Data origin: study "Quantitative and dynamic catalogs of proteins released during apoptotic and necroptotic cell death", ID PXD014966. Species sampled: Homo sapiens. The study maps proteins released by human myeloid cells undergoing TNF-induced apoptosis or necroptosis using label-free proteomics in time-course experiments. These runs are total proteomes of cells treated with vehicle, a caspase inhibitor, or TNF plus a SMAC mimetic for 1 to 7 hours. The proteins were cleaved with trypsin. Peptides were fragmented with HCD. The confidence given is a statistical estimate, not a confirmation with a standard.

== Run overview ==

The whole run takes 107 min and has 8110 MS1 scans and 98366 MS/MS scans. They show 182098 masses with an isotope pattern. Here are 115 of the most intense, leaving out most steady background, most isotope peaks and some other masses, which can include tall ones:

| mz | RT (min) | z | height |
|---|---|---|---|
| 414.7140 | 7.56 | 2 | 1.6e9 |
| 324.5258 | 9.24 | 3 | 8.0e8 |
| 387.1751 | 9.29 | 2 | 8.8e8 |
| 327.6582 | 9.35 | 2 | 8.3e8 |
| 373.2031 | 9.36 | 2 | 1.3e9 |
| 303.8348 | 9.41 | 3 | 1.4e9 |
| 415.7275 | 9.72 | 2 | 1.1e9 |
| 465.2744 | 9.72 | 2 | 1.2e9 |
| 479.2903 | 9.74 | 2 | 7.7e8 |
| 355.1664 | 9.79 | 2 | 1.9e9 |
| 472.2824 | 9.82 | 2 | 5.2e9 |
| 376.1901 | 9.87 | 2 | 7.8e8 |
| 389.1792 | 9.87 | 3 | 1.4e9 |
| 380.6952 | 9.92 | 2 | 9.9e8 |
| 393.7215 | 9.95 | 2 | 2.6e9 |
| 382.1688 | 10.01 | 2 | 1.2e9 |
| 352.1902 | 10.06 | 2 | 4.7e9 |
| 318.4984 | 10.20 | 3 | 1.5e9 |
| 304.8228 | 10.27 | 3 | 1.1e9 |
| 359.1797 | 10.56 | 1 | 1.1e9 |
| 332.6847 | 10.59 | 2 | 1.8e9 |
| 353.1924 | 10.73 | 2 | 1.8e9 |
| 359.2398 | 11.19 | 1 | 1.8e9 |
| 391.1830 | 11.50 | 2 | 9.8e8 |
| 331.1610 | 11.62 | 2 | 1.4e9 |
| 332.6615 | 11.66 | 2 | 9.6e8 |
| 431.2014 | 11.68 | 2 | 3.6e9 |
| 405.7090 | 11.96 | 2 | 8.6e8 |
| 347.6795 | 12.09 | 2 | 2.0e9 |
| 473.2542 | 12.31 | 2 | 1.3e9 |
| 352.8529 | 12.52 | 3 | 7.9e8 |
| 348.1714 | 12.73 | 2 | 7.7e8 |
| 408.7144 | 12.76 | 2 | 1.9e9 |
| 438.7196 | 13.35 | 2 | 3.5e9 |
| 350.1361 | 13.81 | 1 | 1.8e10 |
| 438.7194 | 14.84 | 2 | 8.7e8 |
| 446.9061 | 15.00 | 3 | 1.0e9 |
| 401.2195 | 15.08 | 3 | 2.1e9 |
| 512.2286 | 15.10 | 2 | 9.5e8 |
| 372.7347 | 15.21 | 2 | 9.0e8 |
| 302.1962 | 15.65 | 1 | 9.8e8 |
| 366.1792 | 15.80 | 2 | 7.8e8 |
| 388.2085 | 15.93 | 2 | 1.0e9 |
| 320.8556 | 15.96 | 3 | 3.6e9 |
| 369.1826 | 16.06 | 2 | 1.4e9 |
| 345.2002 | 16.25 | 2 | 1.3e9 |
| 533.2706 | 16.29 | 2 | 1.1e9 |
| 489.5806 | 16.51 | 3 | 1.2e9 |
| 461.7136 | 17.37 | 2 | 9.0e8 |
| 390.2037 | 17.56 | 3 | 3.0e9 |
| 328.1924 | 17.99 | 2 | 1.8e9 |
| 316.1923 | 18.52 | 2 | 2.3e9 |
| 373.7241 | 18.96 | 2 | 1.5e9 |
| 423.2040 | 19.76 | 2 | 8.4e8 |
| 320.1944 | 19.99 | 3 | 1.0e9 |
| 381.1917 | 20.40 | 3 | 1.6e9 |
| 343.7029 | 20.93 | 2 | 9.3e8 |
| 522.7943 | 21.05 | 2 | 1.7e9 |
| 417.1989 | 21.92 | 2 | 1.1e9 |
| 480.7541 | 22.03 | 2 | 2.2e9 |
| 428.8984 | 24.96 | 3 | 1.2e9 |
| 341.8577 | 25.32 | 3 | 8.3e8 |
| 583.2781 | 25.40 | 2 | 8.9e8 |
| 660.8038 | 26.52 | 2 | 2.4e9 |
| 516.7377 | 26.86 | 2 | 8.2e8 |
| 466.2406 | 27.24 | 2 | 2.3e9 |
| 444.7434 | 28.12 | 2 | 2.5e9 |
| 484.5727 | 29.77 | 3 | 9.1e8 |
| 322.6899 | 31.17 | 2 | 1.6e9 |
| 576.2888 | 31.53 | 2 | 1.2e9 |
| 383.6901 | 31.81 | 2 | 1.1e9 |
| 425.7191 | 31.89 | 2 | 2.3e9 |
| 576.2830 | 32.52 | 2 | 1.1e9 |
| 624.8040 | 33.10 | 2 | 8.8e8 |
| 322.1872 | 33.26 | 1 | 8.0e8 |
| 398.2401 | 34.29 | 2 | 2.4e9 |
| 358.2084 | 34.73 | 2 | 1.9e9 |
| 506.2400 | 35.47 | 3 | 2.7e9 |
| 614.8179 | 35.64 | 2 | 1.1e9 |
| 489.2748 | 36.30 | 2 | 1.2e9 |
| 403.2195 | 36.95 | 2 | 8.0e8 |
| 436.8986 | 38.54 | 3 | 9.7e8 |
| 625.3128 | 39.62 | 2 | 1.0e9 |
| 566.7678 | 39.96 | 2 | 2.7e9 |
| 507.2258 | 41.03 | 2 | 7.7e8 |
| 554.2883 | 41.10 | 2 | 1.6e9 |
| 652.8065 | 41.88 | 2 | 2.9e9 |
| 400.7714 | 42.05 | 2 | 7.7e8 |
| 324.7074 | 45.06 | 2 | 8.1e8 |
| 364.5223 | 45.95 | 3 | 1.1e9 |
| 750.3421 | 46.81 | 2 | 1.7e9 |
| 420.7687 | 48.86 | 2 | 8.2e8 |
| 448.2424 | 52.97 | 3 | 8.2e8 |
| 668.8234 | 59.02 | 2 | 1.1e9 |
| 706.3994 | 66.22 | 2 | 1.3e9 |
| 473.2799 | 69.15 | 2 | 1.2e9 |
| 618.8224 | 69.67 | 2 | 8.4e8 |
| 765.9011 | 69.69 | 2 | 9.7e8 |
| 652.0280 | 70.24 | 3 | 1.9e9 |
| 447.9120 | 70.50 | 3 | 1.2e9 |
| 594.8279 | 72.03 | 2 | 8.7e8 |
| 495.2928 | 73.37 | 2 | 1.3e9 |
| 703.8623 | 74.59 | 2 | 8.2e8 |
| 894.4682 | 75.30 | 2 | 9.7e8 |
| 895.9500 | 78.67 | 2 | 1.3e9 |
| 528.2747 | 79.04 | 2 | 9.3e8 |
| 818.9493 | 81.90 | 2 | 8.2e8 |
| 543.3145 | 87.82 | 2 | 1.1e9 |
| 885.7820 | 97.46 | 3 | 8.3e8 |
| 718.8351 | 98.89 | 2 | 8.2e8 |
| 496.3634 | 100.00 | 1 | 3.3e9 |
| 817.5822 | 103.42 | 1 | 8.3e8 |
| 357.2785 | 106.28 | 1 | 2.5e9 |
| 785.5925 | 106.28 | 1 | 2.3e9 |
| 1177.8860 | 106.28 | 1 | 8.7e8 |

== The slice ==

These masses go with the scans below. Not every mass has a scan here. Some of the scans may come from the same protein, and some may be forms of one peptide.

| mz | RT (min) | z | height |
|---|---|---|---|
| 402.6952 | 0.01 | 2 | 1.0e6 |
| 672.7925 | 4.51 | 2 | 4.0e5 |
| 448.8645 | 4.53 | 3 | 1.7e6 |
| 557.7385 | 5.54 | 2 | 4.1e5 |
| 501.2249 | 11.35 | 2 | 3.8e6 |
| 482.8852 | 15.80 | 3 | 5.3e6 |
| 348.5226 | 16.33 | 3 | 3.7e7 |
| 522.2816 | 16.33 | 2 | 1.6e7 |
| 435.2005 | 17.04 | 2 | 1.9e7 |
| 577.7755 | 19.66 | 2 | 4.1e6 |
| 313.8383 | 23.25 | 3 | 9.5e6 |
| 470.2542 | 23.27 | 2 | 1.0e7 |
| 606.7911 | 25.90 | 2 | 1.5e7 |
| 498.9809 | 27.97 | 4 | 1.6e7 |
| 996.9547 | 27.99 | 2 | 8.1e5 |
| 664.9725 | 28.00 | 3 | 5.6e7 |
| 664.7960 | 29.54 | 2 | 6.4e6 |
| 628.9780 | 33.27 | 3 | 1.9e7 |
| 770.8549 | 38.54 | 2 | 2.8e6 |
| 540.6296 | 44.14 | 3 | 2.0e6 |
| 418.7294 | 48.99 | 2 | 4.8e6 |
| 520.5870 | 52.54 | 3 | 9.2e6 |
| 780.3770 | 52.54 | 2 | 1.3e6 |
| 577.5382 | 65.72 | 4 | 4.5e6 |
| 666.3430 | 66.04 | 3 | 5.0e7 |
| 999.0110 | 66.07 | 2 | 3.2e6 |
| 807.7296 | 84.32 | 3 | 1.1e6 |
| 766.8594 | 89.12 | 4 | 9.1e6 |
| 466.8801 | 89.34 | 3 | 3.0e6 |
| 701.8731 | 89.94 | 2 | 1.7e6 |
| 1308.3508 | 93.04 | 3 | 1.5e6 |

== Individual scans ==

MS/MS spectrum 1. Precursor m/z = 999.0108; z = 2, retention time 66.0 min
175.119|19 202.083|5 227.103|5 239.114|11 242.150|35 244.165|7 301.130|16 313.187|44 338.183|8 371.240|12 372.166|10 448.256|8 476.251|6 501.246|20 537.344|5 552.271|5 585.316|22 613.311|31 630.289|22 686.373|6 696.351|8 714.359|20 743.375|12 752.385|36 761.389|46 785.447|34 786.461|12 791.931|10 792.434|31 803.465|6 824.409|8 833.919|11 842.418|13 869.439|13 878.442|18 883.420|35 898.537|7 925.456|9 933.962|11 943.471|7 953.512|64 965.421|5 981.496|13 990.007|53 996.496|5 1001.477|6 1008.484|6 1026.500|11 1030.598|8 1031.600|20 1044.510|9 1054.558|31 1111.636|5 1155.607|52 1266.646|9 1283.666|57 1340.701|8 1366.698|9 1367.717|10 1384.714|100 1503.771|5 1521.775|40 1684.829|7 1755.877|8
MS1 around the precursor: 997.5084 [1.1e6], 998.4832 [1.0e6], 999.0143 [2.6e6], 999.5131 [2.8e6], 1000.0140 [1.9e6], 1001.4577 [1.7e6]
Identified fragments: 175.12 y(1); 338.18 y(2); 501.25 y(3); 630.29 y(4); 743.38 y(5); 953.51 y(7); 1054.56 y(8); 1155.61 y(9); 1283.67 y(10); 1384.71 y(11); 1521.78 y(12); 761.39 y(12)^2+; 1684.83 y(13); 1755.88 y(14); 878.44 y(14)^2+; 242.15 b(2); 313.19 b(3); 476.25 b(4); 613.31 b(5); 714.36 b(6); 842.42 b(7); 943.47 b(8); 1044.51 b(9); 1266.65 y(10)-NH3; 1366.70 y(11)-H2O; 1503.77 y(12)-H2O; 752.39 y(12)-H2O^2+; 833.92 y(13)-H2O^2+; 869.44 y(14)-H2O^2+; 933.96 y(15)-NH3^2+; 696.35 b(6)-H2O; 824.41 b(7)-H2O; 925.46 b(8)-H2O; 1026.50 b(9)-H2O; 448.26 a(4); 585.32 a(5); 990.01 precursor-H2O^2+; 239.11 internal HT; 301.13 internal YH; 372.17 internal AYH
Top hit: LQAYHTQTTPLIEYYR
P(correct): 99%
Lower-ranked matches: none in contention
Protein: Adenylate kinase 2, mitochondrial (AK2, P54819)

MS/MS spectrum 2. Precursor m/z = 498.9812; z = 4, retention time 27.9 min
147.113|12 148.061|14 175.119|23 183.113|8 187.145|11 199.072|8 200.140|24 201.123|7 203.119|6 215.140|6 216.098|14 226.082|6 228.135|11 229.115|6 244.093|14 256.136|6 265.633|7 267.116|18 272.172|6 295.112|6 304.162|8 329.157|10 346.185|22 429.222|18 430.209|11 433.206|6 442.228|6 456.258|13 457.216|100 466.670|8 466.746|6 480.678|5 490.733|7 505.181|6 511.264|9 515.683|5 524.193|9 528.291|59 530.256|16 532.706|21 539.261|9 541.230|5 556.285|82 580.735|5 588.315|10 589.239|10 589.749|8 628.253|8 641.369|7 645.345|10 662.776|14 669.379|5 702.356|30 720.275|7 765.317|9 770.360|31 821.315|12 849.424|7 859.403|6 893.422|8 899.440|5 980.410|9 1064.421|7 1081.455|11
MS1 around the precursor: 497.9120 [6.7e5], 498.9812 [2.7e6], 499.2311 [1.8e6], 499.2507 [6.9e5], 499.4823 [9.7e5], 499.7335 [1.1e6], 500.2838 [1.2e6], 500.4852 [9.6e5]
Identified fragments: 148.06 y(1); 628.25 y(5); 765.32 y(6); 980.41 y(8); 1081.46 y(9); 541.23 y(9)^2+; 662.78 y(11)^2+; 329.16 b(3); 457.22 b(4); 229.12 b(4)^2+; 556.29 b(5); 1064.42 y(9)-NH3; 539.26 b(5)-NH3; 429.22 a(4); 528.29 a(5); 505.18 internal HHDD
Top hit: RDGQVINETSQHHDDLE
P(correct): 99%
Lower-ranked matches: none in contention
Protein: Vimentin (VIM, P08670)

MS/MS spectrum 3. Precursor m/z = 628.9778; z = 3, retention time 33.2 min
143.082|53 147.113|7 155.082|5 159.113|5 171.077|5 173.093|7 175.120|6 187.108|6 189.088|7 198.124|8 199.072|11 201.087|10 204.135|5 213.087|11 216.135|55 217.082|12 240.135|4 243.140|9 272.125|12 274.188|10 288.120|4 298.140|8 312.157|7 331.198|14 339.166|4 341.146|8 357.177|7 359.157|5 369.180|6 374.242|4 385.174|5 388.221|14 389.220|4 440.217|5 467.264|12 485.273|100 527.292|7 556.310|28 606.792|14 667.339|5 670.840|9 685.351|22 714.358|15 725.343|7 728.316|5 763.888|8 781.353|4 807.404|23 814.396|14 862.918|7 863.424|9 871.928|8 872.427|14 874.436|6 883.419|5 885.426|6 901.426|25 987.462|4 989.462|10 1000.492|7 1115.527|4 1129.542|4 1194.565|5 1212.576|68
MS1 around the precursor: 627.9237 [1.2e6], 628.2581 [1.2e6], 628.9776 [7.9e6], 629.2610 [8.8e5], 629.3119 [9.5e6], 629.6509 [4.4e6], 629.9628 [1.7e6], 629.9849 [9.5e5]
Identified fragments: 147.11 y(1); 331.20 y(3); 388.22 y(4); 485.27 y(5); 243.14 y(5)^2+; 556.31 y(6); 685.35 y(7); 814.40 y(8); 901.43 y(9); 1000.49 y(10); 1115.53 y(11); 1212.58 y(12); 606.79 y(12)^2+; 670.84 y(13)^2+; 714.36 y(14)^2+; 763.89 y(15)^2+; 807.40 y(16)^2+; 871.93 y(17)^2+; 143.08 b(2); 272.13 b(3); 359.16 b(4); 885.43 b(9); 216.14 y(2)-H2O; 467.26 y(5)-H2O; 667.34 y(7)-H2O; 883.42 y(9)-H2O; 1194.57 y(12)-H2O; 862.92 y(17)-H2O^2+; 341.15 b(4)-H2O; 440.22 b(5)-H2O; 155.08 internal PG; 159.11 internal SV-CO; 173.09 internal AE-CO; 187.11 internal SV; 189.09 internal ES-CO; 199.07 internal ES-H2O; 201.09 internal AE; 213.09 internal PD; 217.08 internal ES; 288.12 internal AES; 298.14 internal EAP; 312.16 internal PDV; 339.17 internal PGPS; 863.42 y(17)-H2O^2+ iso1; 872.43 y(17)^2+ iso1
Top hit: AAESVSKPDVSEEAPGPSK
P(correct): 99%
Lower-ranked matches: none in contention
Protein: Replication termination factor 2 (RTF2, Q9BY42)

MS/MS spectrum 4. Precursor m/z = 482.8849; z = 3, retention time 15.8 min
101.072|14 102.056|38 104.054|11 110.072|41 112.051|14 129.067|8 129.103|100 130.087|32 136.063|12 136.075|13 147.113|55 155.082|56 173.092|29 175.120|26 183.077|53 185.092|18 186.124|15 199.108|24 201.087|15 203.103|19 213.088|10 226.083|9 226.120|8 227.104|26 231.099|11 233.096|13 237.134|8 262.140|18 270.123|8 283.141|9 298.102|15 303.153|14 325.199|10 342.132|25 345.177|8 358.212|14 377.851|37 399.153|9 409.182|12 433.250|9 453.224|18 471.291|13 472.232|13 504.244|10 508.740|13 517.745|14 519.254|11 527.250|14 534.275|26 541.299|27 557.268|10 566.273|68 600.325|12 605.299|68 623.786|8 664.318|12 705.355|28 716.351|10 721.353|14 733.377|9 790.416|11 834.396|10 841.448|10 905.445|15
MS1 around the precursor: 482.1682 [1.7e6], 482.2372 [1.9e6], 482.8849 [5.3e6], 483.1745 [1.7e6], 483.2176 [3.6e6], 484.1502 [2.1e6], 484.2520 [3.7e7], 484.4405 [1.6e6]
Identified fragments: 147.11 y(1); 262.14 y(2); 605.30 y(5); 303.15 y(5)^2+; 790.42 y(7); 905.45 y(8); 453.22 y(8)^2+; 517.75 y(9)^2+; 566.27 y(10)^2+; 377.85 y(10)^3+; 623.79 y(11)^2+; 201.09 b(2); 129.10 y(1)-H2O; 130.09 y(1)-NH3; 345.18 y(3)-CH4SO; 541.30 y(5)-CH4SO; 841.45 y(8)-CH4SO; 508.74 y(9)-H2O^2+; 534.28 y(10)-CH4SO^2+; 557.27 y(10)-H2O^2+; 183.08 b(2)-H2O; 298.10 b(3)-H2O; 102.06 a(1); 173.09 a(2); 185.09 internal DP-CO; 186.12 internal GK; 199.11 internal PE-CO; 213.09 internal DP; 227.10 internal PE; 342.13 internal DPE; 399.15 internal PEDG; 527.25 internal PEDGK; 104.05 imm. M
Top hit: EADPEDGKPVM[Oxidation]DK
P(correct): 99%
Lower-ranked matches: none in contention
Protein: Calpastatin (CAST, P20810)

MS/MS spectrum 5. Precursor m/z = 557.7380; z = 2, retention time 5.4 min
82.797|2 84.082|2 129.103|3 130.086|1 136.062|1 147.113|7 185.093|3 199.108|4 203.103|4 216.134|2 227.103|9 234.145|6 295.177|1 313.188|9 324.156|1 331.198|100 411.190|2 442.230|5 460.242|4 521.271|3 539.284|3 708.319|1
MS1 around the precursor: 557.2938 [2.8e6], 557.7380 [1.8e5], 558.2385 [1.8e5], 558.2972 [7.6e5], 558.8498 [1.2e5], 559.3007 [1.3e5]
Identified fragments: 147.11 y(1); 708.32 y(7); 129.10 y(1)-H2O; 130.09 y(1)-NH3; 84.08 imm. K-NH3
Top hit: STAM[Oxidation]NESSSGK
P(correct): 60%
Lower-ranked matches: none in contention
Protein: Replication termination factor 2 (RTF2, Q9BY42), if the peptide is right

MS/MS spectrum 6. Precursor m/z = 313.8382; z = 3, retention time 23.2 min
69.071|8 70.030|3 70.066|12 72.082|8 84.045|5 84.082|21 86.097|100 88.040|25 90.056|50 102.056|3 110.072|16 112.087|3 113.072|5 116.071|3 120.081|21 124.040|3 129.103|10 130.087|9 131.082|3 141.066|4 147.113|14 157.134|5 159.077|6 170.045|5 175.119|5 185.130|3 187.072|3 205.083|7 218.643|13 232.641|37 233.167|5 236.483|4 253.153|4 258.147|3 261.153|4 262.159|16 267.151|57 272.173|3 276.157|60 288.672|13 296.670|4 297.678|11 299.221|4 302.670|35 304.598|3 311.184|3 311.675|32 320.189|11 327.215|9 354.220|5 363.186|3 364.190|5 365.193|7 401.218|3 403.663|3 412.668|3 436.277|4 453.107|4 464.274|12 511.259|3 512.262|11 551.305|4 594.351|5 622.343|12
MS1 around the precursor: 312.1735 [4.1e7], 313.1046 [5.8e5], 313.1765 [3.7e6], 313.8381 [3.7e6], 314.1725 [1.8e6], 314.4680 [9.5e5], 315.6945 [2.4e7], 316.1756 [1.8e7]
Identified fragments: 90.06 y(1); 205.08 y(2); 327.22 b(3); 464.27 b(4); 232.64 b(4)^2+; 551.31 b(5); 276.16 b(5)^2+; 622.34 b(6); 311.68 b(6)^2+; 187.07 y(2)-H2O; 267.15 b(5)-H2O^2+; 302.67 b(6)-H2O^2+; 299.22 a(3); 436.28 a(4); 594.35 a(6); 131.08 internal SA-CO; 141.07 internal SA-H2O; 157.13 internal AI-CO; 159.08 internal SA; 185.13 internal AI; 86.10 imm. L/I; 88.04 imm. D; 110.07 imm. H; 112.09 imm. R-NH3
Top hit: RGIHSAIDA
P(correct): 99%
Lower-ranked matches: none in contention
Protein: Adenylate kinase 2, mitochondrial (AK2, P54819)

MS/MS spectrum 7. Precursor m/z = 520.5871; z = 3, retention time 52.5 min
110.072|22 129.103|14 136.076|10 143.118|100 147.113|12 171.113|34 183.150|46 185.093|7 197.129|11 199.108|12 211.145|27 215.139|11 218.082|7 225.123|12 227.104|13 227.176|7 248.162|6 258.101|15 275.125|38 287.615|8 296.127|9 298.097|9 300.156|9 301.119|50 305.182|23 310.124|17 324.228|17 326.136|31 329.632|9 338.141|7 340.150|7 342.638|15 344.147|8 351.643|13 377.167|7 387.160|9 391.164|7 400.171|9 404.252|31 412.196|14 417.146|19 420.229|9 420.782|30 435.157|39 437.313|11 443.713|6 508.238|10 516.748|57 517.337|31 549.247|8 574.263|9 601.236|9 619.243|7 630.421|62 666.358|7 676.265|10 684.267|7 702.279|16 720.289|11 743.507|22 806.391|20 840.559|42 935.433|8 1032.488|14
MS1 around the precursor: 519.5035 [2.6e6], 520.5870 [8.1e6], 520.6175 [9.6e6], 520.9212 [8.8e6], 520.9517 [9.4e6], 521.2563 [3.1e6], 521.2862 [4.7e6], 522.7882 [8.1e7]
Identified fragments: 412.20 y(3); 806.39 y(7); 935.43 y(8); 1032.49 y(9); 516.75 y(9)^2+; 574.26 y(10)^2+; 171.11 b(2); 300.16 b(3); 508.24 y(9)-NH3^2+; 143.12 a(2); 110.07 imm. H
Top hit: GLELDPEGSLHHQQ
P(correct): 99%
Lower-ranked matches: none in contention
Protein: Integrin alpha-5 (ITGA5, P08648)

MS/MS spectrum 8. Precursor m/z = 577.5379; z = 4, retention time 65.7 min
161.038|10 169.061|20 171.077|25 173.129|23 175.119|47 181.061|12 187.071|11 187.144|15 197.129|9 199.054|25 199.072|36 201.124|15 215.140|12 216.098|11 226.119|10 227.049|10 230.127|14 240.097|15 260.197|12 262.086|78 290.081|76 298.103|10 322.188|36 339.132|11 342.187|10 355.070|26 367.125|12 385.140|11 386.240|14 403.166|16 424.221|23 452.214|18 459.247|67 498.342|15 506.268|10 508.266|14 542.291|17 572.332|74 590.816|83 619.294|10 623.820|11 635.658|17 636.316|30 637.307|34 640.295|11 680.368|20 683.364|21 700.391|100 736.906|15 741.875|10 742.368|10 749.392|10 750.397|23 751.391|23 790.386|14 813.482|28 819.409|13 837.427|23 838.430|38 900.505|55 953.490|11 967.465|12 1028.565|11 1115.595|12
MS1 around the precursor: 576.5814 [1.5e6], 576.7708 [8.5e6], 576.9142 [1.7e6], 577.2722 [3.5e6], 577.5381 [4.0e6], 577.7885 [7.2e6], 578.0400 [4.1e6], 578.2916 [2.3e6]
Identified fragments: 175.12 y(1); 322.19 y(2); 459.25 y(3); 230.13 y(3)^2+; 572.33 y(4); 700.39 y(5); 813.48 y(6); 900.51 y(7); 1028.57 y(8); 1115.60 y(9); 819.41 y(13)^2+; 635.66 y(16)^3+; 290.08 b(2); 403.17 b(3); 640.30 b(11)^2+; 683.36 y(5)-NH3; 342.19 y(5)-NH3^2+; 506.27 y(8)-NH3^2+; 741.88 y(12)-H2O^2+; 742.37 y(12)-NH3^2+; 262.09 a(2); 173.13 internal SL-CO; 201.12 internal SL; 216.10 internal SQ
Top hit: C[Carbamidomethyl]ELGPLHQQESQSLQLHFR
P(correct): 99%
Lower-ranked matches: none in contention
Protein: Integrin alpha-5 (ITGA5, P08648)

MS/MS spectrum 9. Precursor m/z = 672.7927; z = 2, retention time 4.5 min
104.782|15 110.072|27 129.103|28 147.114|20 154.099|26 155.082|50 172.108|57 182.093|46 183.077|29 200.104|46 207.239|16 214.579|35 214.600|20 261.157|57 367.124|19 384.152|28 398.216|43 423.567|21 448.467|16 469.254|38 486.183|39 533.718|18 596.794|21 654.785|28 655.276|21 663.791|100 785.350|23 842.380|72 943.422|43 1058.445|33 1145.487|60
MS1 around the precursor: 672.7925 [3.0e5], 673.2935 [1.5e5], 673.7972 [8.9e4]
Identified fragments: 147.11 y(1); 261.16 y(2); 398.22 y(3); 469.25 y(4); 785.35 y(7); 842.38 y(8); 943.42 y(9); 1058.45 y(10); 1145.49 y(11); 200.10 b(2); 129.10 y(1)-H2O; 182.09 b(2)-H2O; 183.08 b(2)-NH3; 384.15 b(4)-H2O; 486.18 b(5)-NH3; 533.72 b(11)-H2O^2+; 172.11 a(2); 663.79 precursor-H2O^2+; 110.07 imm. H
Top hit: QASDTGSNDAHNK
P(correct): 99%
Lower-ranked matches: none in contention
Protein: Calpastatin (CAST, P20810)

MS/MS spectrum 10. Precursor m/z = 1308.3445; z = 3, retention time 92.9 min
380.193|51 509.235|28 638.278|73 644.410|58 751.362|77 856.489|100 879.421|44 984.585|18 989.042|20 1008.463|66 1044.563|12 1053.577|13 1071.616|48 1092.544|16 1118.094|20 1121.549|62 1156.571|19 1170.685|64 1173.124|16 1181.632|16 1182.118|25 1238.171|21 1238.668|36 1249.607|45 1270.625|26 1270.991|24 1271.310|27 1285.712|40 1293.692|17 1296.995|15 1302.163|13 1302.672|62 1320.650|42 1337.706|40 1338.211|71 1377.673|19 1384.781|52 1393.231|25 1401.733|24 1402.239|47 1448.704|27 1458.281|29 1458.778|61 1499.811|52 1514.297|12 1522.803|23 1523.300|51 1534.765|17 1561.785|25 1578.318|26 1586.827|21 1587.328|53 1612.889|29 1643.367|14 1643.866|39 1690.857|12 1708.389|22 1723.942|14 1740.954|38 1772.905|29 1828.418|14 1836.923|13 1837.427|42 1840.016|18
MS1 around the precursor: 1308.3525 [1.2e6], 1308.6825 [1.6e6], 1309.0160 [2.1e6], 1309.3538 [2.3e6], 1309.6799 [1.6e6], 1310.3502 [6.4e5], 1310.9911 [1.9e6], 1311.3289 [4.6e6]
Identified fragments: 644.41 y(6); 856.49 y(8); 984.59 y(9); 1071.62 y(10); 1170.69 y(11); 1285.71 y(12); 1384.78 y(13); 1499.81 y(14); 1612.89 y(15); 1740.95 y(16); 1840.02 y(17); 989.04 y(18)^2+; 1181.63 y(21)^2+; 1238.17 y(22)^2+; 1337.71 y(24)^2+; 1401.73 y(25)^2+; 1458.28 y(26)^2+; 1522.80 y(27)^2+; 1586.83 y(28)^2+; 1643.37 y(29)^2+; 380.19 b(3); 509.24 b(4); 638.28 b(5); 751.36 b(6); 879.42 b(7); 1008.46 b(8); 1121.55 b(9); 1249.61 b(10); 1320.65 b(11); 1448.70 b(12); 1561.79 b(13); 1044.56 y(19)-NH3^2+; 1293.69 y(23)-NH3^2+; 1393.23 y(25)-NH3^2+; 1514.30 y(27)-NH3^2+; 1578.32 y(28)-NH3^2+; 1828.42 y(32)-NH3^2+; 1302.67 precursor-NH3^3+; 1238.67 y(22)^2+ iso1; 1338.21 y(24)^2+ iso1; 1402.24 y(25)^2+ iso1; 1458.78 y(26)^2+ iso1; 1523.30 y(27)^2+ iso1; 1587.33 y(28)^2+ iso1; 1643.87 y(29)^2+ iso1
Top hit: LHEEEIQELQAQIQEQHVQIDVDVSKPDLTAALR
P(correct): 99%
Lower-ranked matches: none in contention
Protein: Vimentin (VIM, P08670)

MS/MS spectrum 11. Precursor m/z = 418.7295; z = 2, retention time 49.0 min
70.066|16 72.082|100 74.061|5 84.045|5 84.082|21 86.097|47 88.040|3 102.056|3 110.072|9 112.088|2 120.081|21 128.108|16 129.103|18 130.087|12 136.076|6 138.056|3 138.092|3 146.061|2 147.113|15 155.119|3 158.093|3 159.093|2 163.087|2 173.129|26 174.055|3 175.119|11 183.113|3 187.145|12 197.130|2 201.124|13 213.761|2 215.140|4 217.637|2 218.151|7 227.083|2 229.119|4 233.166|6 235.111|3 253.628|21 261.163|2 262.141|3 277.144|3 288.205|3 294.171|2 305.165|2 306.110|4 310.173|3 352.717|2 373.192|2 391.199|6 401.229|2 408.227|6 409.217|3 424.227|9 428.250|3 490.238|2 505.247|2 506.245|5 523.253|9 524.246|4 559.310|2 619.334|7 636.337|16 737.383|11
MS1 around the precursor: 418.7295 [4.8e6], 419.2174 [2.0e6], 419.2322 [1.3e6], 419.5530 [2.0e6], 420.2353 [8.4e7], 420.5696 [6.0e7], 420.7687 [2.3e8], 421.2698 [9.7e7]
Identified fragments: 147.11 y(1); 262.14 y(2); 523.25 y(4); 636.34 y(5); 201.12 b(2); 428.25 b(4); 129.10 y(1)-H2O; 130.09 y(1)-NH3; 391.20 y(3)-H2O; 505.25 y(4)-H2O; 183.11 b(2)-H2O; 173.13 a(2); 84.08 imm. K-NH3; 86.10 imm. L/I; 88.04 imm. D; 120.08 imm. F
Top hit: SLINFDK
P(correct): 75%
Lower-ranked matches: none in contention
Protein: Dynein axonemal heavy chain 2 (DNAH2, Q9P225), if the peptide is right

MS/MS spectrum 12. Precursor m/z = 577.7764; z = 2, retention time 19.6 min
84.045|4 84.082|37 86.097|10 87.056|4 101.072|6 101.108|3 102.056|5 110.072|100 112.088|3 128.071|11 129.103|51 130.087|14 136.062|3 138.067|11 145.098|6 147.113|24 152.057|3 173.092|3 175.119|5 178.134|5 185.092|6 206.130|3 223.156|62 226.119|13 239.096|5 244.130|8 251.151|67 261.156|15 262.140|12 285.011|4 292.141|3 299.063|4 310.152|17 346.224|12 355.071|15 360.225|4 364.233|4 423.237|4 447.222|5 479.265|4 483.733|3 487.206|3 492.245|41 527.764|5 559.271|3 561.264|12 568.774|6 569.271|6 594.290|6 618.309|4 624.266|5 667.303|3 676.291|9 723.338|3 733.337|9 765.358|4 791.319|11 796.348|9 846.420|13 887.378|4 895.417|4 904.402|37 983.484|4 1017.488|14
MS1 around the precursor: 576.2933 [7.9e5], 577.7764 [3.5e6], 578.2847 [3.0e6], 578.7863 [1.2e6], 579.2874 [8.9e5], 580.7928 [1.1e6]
Identified fragments: 147.11 y(1); 262.14 y(2); 447.22 y(4); 561.26 y(5); 676.29 y(6); 791.32 y(7); 904.40 y(8); 1017.49 y(9); 251.15 b(2); 364.23 b(3); 479.27 b(4); 594.29 b(5); 765.36 b(7); 129.10 y(1)-H2O; 130.09 y(1)-NH3; 244.13 y(2)-H2O; 887.38 y(8)-NH3; 346.22 b(3)-H2O; 223.16 a(2); 568.77 precursor-H2O^2+; 84.05 imm. Q-NH3; 84.08 imm. K-NH3; 86.10 imm. L/I; 87.06 imm. N; 101.07 imm. Q; 101.11 imm. K; 110.07 imm. H; 569.27 precursor-H2O^2+ iso1
Top hit: HLLDDNGQDK
P(correct): 99%
Lower-ranked matches: none in contention
Protein: Calpastatin (CAST, P20810)

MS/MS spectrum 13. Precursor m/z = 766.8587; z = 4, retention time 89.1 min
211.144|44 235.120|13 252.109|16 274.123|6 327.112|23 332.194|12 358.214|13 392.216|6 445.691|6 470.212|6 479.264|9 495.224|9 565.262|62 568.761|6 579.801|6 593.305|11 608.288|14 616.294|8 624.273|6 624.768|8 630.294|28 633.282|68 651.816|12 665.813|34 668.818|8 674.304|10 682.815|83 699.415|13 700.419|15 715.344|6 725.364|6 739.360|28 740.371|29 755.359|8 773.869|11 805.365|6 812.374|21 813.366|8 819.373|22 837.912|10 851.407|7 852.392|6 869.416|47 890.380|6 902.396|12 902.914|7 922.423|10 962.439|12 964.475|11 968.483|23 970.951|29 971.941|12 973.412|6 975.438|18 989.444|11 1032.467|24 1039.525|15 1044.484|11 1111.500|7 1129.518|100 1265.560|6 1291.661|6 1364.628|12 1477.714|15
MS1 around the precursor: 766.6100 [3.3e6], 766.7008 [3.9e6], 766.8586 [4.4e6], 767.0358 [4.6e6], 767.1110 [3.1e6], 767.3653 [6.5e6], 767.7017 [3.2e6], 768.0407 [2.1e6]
Identified fragments: nothing assigned
Top hit: no reliable match

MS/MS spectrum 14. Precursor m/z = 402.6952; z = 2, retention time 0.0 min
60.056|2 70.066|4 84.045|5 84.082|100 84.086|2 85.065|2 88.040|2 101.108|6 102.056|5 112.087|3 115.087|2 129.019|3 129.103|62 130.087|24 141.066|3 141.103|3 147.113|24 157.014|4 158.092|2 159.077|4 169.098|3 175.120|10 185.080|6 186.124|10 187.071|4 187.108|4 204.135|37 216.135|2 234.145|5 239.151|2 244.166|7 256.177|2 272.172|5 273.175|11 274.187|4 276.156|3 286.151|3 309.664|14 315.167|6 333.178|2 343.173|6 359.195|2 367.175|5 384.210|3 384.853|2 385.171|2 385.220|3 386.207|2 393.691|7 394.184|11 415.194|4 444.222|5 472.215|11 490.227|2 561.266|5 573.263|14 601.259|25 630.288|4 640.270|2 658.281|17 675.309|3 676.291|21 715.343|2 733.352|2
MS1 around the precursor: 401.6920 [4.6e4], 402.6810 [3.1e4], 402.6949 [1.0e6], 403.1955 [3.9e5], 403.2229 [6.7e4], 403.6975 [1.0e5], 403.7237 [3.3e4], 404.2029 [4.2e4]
Identified fragments: 147.11 y(1); 204.14 y(2); 333.18 y(3); 309.66 y(5)^2+; 733.35 y(6); 367.18 y(6)^2+; 187.07 b(2); 343.17 b(3); 472.22 b(4); 601.26 b(5); 658.28 b(6); 129.10 y(1)-H2O; 130.09 y(1)-NH3; 186.12 y(2)-H2O; 187.11 y(2)-NH3; 315.17 y(3)-H2O; 715.34 y(6)-H2O; 640.27 b(6)-H2O; 159.08 a(2); 444.22 a(4); 573.26 a(5); 630.29 a(6); 393.69 precursor-H2O^2+; 394.18 precursor-NH3^2+; 415.19 internal REE; 84.05 imm. E-H2O; 84.08 imm. K-NH3; 88.04 imm. D; 101.11 imm. K; 102.06 imm. E; 112.09 imm. R-NH3
Top hit: ADREEGK
P(correct): 99%
Lower-ranked matches: none in contention
Protein: Polyglutamine-binding protein 1 (PQBP1, O60828)

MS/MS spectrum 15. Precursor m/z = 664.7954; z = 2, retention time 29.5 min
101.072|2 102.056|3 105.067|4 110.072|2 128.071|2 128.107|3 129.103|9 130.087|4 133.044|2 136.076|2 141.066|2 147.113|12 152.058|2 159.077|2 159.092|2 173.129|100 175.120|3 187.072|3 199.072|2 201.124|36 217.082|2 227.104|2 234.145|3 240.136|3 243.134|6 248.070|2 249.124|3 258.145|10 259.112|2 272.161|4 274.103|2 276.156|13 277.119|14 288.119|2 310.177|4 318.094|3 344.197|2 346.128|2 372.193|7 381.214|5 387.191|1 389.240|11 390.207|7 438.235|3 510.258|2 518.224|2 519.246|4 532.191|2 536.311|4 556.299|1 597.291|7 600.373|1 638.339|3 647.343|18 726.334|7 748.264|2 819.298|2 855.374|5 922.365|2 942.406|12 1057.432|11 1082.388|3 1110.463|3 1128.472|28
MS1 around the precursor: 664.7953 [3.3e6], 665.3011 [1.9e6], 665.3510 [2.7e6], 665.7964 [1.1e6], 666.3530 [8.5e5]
Identified fragments: 147.11 y(1); 310.18 y(2); 381.21 y(3); 510.26 y(4); 597.29 y(5); 726.33 y(6); 855.37 y(7); 942.41 y(8); 1057.43 y(9); 1128.47 y(10); 201.12 b(2); 272.16 b(3); 387.19 b(4); 129.10 y(1)-H2O; 130.09 y(1)-NH3; 1110.46 y(10)-H2O; 173.13 a(2); 159.08 internal AD-CO; 187.07 internal AD; 199.07 internal SE-H2O; 217.08 internal SE; 274.10 internal ADS; 288.12 internal SEA; 346.13 internal SEE; 102.06 imm. E; 136.08 imm. Y
Top hit: SIADSEESEAYK
P(correct): 99%
Lower-ranked matches: none in contention
Protein: Replication termination factor 2 (RTF2, Q9BY42)

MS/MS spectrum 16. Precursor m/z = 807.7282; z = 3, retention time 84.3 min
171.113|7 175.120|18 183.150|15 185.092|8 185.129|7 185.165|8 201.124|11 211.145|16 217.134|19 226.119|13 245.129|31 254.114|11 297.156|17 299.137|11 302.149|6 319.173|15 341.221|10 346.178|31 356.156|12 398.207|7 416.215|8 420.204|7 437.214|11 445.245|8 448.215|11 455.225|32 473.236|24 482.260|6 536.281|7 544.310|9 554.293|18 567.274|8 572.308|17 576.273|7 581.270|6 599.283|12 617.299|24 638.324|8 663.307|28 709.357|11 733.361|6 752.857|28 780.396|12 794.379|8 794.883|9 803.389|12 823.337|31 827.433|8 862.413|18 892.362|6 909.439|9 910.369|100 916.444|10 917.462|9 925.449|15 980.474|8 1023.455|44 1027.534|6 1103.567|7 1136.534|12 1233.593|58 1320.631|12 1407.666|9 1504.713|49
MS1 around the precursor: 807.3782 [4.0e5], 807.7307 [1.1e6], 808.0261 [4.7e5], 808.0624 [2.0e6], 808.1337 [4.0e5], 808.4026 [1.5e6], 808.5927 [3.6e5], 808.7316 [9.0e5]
Identified fragments: 175.12 y(1); 319.17 y(3); 448.22 y(4); 576.27 y(5); 663.31 y(6); 823.34 y(7); 910.37 y(8); 1023.46 y(9); 1136.53 y(10); 1233.59 y(11); 617.30 y(11)^2+; 1320.63 y(12); 1407.67 y(13); 1504.71 y(14); 752.86 y(14)^2+; 803.39 y(15)^2+; 925.45 y(17)^2+; 473.24 b(6); 572.31 b(7); 917.46 b(10); 245.13 y(2)-NH3; 302.15 y(3)-NH3; 892.36 y(8)-H2O; 794.38 y(15)-H2O^2+; 916.44 y(17)-H2O^2+; 226.12 b(3)-H2O; 297.16 b(4)-H2O; 455.23 b(6)-H2O; 554.29 b(7)-H2O; 445.25 a(6); 544.31 a(7); 171.11 internal AV; 183.15 internal PL-CO; 185.09 internal PS; 201.12 internal LS; 211.15 internal PL; 346.18 internal PFT; 482.26 internal PSSPL; 794.88 y(15)-H2O^2+ iso1
Top hit: GVSASAVPFTPSSPLLSC[Carbamidomethyl]SQEGSR
P(correct): 99%
Lower-ranked matches: none in contention
Protein: ARF GTPase-activating protein GIT1 (GIT1, Q9Y2X7)

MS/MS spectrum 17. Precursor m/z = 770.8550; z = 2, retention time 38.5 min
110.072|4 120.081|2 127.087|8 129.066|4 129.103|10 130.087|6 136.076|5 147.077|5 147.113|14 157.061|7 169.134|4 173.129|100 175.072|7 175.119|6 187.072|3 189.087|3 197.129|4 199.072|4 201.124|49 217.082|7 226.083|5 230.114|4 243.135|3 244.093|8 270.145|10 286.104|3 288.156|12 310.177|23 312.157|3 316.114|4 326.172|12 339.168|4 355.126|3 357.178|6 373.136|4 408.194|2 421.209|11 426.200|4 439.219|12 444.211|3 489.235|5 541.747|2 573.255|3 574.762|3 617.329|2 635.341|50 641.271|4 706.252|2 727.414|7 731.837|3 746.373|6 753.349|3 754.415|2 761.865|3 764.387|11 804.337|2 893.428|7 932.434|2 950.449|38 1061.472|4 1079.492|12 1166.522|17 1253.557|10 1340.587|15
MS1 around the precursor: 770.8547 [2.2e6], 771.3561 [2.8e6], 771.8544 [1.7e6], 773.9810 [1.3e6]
Identified fragments: 147.11 y(1); 310.18 y(2); 439.22 y(3); 635.34 y(5); 764.39 y(6); 893.43 y(7); 950.45 y(8); 1079.49 y(9); 1166.52 y(10); 1253.56 y(11); 1340.59 y(12); 201.12 b(2); 288.16 b(3); 129.10 y(1)-H2O; 130.09 y(1)-NH3; 421.21 y(3)-H2O; 617.33 y(5)-H2O; 746.37 y(6)-H2O; 932.43 y(8)-H2O; 1061.47 y(9)-H2O; 574.76 y(10)-H2O^2+; 270.15 b(3)-H2O; 357.18 b(4)-H2O; 444.21 b(5)-H2O; 573.26 b(6)-H2O; 173.13 a(2); 147.08 internal SS-CO; 157.06 internal SS-H2O; 169.13 internal PV-CO; 175.07 internal SS; 187.07 internal EG; 189.09 internal SE-CO; 197.13 internal PV; 199.07 internal SE-H2O; 217.08 internal SE; 316.11 internal EGE; 326.17 internal EPV; 489.24 internal PVEY; 136.08 imm. Y
Top hit: SLSSSEGEEPVEYK
P(correct): 99%
Lower-ranked matches: none in contention
Protein: Integrin alpha-5 (ITGA5, P08648)

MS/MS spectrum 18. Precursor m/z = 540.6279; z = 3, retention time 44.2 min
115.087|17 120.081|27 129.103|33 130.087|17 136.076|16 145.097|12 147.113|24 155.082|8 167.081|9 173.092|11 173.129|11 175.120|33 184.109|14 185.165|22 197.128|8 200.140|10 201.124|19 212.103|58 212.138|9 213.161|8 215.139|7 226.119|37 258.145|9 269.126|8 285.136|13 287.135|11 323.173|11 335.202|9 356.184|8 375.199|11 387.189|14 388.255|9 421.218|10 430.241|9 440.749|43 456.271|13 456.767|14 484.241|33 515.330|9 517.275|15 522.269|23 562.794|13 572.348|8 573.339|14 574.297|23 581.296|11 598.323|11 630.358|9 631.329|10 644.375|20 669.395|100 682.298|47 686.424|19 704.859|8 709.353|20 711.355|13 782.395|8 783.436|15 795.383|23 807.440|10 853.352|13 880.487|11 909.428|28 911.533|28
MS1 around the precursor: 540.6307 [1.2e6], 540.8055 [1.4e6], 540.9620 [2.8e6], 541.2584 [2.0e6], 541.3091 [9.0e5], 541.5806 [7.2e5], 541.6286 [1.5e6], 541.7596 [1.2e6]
Identified fragments: 147.11 y(1); 388.26 y(4); 573.34 y(6); 686.42 y(7); 911.53 y(9); 456.27 y(9)^2+; 258.15 b(2); 387.19 b(3); 484.24 b(4); 581.30 b(5); 709.35 b(6); 129.10 y(1)-H2O; 130.09 y(1)-NH3; 669.40 y(7)-NH3; 335.20 y(7)-NH3^2+; 323.17 internal PPQ
Top hit: KEEPPQPQLANGALK
P(correct): 99%
Lower-ranked matches: none in contention
Protein: GEL complex subunit OPTI (RAB5IF, Q9BUV8)

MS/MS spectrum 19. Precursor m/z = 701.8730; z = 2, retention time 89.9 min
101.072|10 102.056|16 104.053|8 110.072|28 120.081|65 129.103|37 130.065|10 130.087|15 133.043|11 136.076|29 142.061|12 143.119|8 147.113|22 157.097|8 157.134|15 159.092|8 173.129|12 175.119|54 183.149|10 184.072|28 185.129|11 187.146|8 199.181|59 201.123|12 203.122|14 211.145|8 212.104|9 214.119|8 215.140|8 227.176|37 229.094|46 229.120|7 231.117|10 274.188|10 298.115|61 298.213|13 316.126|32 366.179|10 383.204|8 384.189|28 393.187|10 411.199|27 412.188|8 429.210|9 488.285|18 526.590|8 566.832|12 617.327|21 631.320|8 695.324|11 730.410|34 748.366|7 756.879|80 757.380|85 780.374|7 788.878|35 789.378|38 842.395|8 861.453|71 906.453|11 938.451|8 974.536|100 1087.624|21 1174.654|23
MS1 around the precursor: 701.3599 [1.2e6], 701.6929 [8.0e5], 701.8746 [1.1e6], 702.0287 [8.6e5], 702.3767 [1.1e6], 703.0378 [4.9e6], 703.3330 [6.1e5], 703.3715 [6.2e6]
Identified fragments: 175.12 y(1); 488.29 y(4); 617.33 y(5); 730.41 y(6); 861.45 y(7); 974.54 y(8); 1087.62 y(9); 1174.65 y(10); 229.09 b(2); 316.13 b(3); 429.21 b(4); 298.12 b(3)-H2O; 411.20 b(4)-H2O; 412.19 b(4)-NH3; 102.06 imm. E; 104.05 imm. M
Top hit: [Carbamidomethyl]-GNSIIMLEALER
P(correct): 65%
Lower-ranked matches: none in contention
Protein: Putative small nuclear ribonucleoprotein G-like protein 15 (SNRPGP15, A8MWD9) (or a close relative), if the peptide is right

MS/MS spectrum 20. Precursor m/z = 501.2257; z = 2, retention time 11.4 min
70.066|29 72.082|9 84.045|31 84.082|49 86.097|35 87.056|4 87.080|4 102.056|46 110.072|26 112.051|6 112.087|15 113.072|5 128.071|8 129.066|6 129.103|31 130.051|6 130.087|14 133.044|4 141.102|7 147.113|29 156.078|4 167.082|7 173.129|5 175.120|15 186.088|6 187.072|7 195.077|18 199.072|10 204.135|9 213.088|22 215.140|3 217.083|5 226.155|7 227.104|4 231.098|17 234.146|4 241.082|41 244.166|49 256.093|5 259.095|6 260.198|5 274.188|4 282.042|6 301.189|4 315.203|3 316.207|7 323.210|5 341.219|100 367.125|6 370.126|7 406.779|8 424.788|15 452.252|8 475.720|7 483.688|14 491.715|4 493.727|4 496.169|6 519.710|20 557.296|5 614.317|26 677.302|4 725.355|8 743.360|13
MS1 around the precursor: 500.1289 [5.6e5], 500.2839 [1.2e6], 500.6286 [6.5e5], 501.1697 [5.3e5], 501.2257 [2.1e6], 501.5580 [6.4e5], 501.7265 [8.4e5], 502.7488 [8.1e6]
Identified fragments: 147.11 y(1); 244.17 y(2); 341.22 y(3); 557.30 y(5); 614.32 y(6); 743.36 y(7); 259.10 b(2); 129.10 y(1)-H2O; 130.09 y(1)-NH3; 226.16 y(2)-H2O; 323.21 y(3)-H2O; 452.25 y(4)-H2O; 725.36 y(7)-H2O; 241.08 b(2)-H2O; 370.13 b(3)-H2O; 102.06 a(1); 231.10 a(2); 187.07 internal EG; 199.07 internal SE-H2O; 217.08 internal SE; 227.10 internal EP; 70.07 imm. P; 84.05 imm. E-H2O; 84.08 imm. K-NH3
Top hit: EEEGSEPPK
P(correct): 99%
Lower-ranked matches: none in contention
Protein: Peptidyl-prolyl cis-trans isomerase E (PPIE, Q9UNP9)

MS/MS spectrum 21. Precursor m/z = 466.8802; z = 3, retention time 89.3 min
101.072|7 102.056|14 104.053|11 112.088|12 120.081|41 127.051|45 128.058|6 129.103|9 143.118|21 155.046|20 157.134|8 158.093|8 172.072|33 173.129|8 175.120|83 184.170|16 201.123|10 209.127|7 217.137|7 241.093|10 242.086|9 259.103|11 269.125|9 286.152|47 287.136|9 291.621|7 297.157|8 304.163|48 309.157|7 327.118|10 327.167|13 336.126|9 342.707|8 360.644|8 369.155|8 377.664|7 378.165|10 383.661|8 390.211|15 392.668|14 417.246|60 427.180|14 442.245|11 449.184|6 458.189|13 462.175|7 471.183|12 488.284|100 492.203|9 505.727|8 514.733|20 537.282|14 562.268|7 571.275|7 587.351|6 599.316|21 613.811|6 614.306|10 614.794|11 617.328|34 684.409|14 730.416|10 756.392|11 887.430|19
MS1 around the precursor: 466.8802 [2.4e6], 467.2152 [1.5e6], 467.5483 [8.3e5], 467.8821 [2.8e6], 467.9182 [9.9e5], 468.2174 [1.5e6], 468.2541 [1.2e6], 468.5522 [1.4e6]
Identified fragments: nothing assigned
Top hit: no peptide assigned

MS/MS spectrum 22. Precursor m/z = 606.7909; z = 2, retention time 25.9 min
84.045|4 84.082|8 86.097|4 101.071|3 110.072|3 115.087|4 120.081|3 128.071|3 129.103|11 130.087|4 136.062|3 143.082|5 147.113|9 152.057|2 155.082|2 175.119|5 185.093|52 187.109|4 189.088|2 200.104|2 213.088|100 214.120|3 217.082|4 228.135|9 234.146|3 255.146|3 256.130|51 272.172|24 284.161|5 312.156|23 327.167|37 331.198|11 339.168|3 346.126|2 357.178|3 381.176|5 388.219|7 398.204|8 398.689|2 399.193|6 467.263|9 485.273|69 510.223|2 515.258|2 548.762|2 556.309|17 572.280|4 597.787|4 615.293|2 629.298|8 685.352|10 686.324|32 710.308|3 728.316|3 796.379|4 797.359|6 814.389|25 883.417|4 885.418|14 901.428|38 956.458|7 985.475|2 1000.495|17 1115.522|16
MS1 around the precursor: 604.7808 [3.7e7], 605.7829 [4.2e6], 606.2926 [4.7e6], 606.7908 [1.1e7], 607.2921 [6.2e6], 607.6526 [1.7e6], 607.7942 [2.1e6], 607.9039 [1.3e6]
Against scan 3, this peptide measures about 672.34 Da lighter. The peaks in common include that scan's y(4), y(5), y(6), y(7), y(8), y(9), y(10) and y(11). Moved by the same mass: scan 3's b(9) to 213.09 (b(2) here).
Identified fragments: 147.11 y(1); 234.15 y(2); 331.20 y(3); 388.22 y(4); 485.27 y(5); 556.31 y(6); 685.35 y(7); 814.39 y(8); 901.43 y(9); 1000.50 y(10); 1115.52 y(11); 213.09 b(2); 312.16 b(3); 728.32 b(7); 129.10 y(1)-H2O; 130.09 y(1)-NH3; 467.26 y(5)-H2O; 796.38 y(8)-H2O; 883.42 y(9)-H2O; 381.18 b(4)-H2O; 510.22 b(5)-H2O; 710.31 b(7)-H2O; 185.09 a(2); 284.16 a(3); 597.79 precursor-H2O^2+; 155.08 internal PG; 187.11 internal VS; 189.09 internal SE-CO; 217.08 internal SE; 339.17 internal PGPS; 346.13 internal SEE; 84.05 imm. E-H2O; 84.08 imm. K-NH3
Top hit: PDVSEEAPGPSK
P(correct): 99%
Lower-ranked matches: none in contention
Protein: Replication termination factor 2 (RTF2, Q9BY42)

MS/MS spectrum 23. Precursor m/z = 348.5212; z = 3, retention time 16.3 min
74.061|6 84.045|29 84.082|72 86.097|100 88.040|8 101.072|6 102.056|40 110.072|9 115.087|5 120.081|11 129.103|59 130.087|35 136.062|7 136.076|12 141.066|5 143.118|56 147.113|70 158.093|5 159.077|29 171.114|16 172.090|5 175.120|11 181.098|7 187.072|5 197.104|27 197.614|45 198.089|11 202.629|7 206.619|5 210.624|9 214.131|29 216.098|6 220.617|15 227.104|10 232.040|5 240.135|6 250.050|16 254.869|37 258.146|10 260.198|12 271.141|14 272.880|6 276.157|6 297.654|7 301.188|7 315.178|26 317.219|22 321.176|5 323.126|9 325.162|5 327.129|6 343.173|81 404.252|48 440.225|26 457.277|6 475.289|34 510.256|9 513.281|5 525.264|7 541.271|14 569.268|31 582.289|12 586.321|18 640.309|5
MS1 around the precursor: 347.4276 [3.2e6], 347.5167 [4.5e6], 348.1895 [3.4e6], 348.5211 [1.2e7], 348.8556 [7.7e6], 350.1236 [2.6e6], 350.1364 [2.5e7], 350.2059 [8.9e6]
Identified fragments: 147.11 y(1); 74.06 y(1)^2+; 260.20 y(2); 317.22 y(3); 404.25 y(4); 202.63 y(4)^2+; 475.29 y(5); 214.13 b(2); 343.17 b(3); 172.09 b(3)^2+; 440.23 b(4); 220.62 b(4)^2+; 569.27 b(5); 640.31 b(6); 129.10 y(1)-H2O; 130.09 y(1)-NH3; 457.28 y(5)-H2O; 586.32 y(6)-H2O; 197.10 b(2)-NH3; 325.16 b(3)-H2O; 315.18 a(3); 541.27 a(5); 141.07 internal AS-H2O; 143.12 internal GL-CO; 159.08 internal AS; 171.11 internal GL; 198.09 internal ASG-H2O; 216.10 internal ASG; 227.10 internal EP; 240.14 internal SGL-H2O; 258.15 internal SGL; 84.05 imm. E-H2O; 84.08 imm. K-NH3; 86.10 imm. L/I; 102.06 imm. E
Top hit: GREPEASGLK
P(correct): 99%
Lower-ranked matches: none in contention
Protein: Ribosomal RNA processing protein 1 homolog B (RRP1B, Q14684)

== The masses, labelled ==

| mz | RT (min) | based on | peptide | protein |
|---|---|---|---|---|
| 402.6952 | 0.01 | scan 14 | ADREEGK | PQBP1 |
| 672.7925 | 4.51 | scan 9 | QASDTGSNDAHNK | CAST |
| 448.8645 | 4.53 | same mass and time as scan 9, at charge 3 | QASDTGSNDAHNK | CAST |
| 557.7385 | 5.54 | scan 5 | STAM[Oxidation]NESSSGK (uncertain) | RTF2, if the peptide is right |
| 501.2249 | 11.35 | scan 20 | EEEGSEPPK | PPIE |
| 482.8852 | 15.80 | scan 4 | EADPEDGKPVM[Oxidation]DK | CAST |
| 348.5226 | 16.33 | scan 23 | GREPEASGLK | RRP1B |
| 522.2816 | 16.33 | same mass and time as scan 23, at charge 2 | GREPEASGLK | RRP1B |
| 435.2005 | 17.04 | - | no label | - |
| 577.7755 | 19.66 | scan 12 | HLLDDNGQDK | CAST |
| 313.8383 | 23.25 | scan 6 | RGIHSAIDA | AK2 |
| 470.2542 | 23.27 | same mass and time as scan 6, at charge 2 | RGIHSAIDA | AK2 |
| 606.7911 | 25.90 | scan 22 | PDVSEEAPGPSK | RTF2 |
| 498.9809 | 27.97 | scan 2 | RDGQVINETSQHHDDLE | VIM |
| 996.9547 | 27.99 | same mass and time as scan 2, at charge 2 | RDGQVINETSQHHDDLE | VIM |
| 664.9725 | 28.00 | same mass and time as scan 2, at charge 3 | RDGQVINETSQHHDDLE | VIM |
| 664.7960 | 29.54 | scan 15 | SIADSEESEAYK | RTF2 |
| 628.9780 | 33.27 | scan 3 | AAESVSKPDVSEEAPGPSK | RTF2 |
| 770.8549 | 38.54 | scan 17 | SLSSSEGEEPVEYK | ITGA5 |
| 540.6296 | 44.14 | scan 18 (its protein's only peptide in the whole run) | KEEPPQPQLANGALK | RAB5IF (rests on one peptide) |
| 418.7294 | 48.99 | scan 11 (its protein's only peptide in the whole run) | SLINFDK (uncertain) | DNAH2, if the peptide is right (rests on one peptide) |
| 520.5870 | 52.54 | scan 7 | GLELDPEGSLHHQQ | ITGA5 |
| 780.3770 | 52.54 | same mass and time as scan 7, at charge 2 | GLELDPEGSLHHQQ | ITGA5 |
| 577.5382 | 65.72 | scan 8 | C[Carbamidomethyl]ELGPLHQQESQSLQLHFR | ITGA5 |
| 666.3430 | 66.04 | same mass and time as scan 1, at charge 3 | LQAYHTQTTPLIEYYR | AK2 |
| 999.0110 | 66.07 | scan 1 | LQAYHTQTTPLIEYYR | AK2 |
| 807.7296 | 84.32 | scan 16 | GVSASAVPFTPSSPLLSC[Carbamidomethyl]SQEGSR | GIT1 |
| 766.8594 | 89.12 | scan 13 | no label | - |
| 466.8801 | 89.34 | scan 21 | no label | - |
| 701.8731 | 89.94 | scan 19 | [Carbamidomethyl]-GNSIIMLEALER (uncertain) | SNRPGP15 (or a close relative), if the peptide is right |
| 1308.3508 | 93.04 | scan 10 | LHEEEIQELQAQIQEQHVQIDVDVSKPDLTAALR | VIM |

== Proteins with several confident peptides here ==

- Scans 1 and 6: 2 peptides of Adenylate kinase 2, mitochondrial (AK2, P54819). These scans cover residues 187-202 and 204-212 of its 239 residues.
- Scans 2 and 10: 2 peptides of Vimentin (VIM, P08670). These scans cover residues 237-270 and 450-466 of its 466 residues.
- Scans 3, 15 and 22: 3 peptides of Replication termination factor 2 (RTF2, Q9BY42). These scans cover residues 204-222 and 268-279 of its 306 residues. Scan 5 may belong here too.
- Scans 4, 9 and 12: 3 peptides of Calpastatin (CAST, P20810). These scans cover residues 69-81, 445-457 and 620-629 of its 708 residues.
- Scans 7, 8 and 17: 3 peptides of Integrin alpha-5 (ITGA5, P08648). These scans cover residues 124-137, 879-892 and 921-939 of its 1049 residues.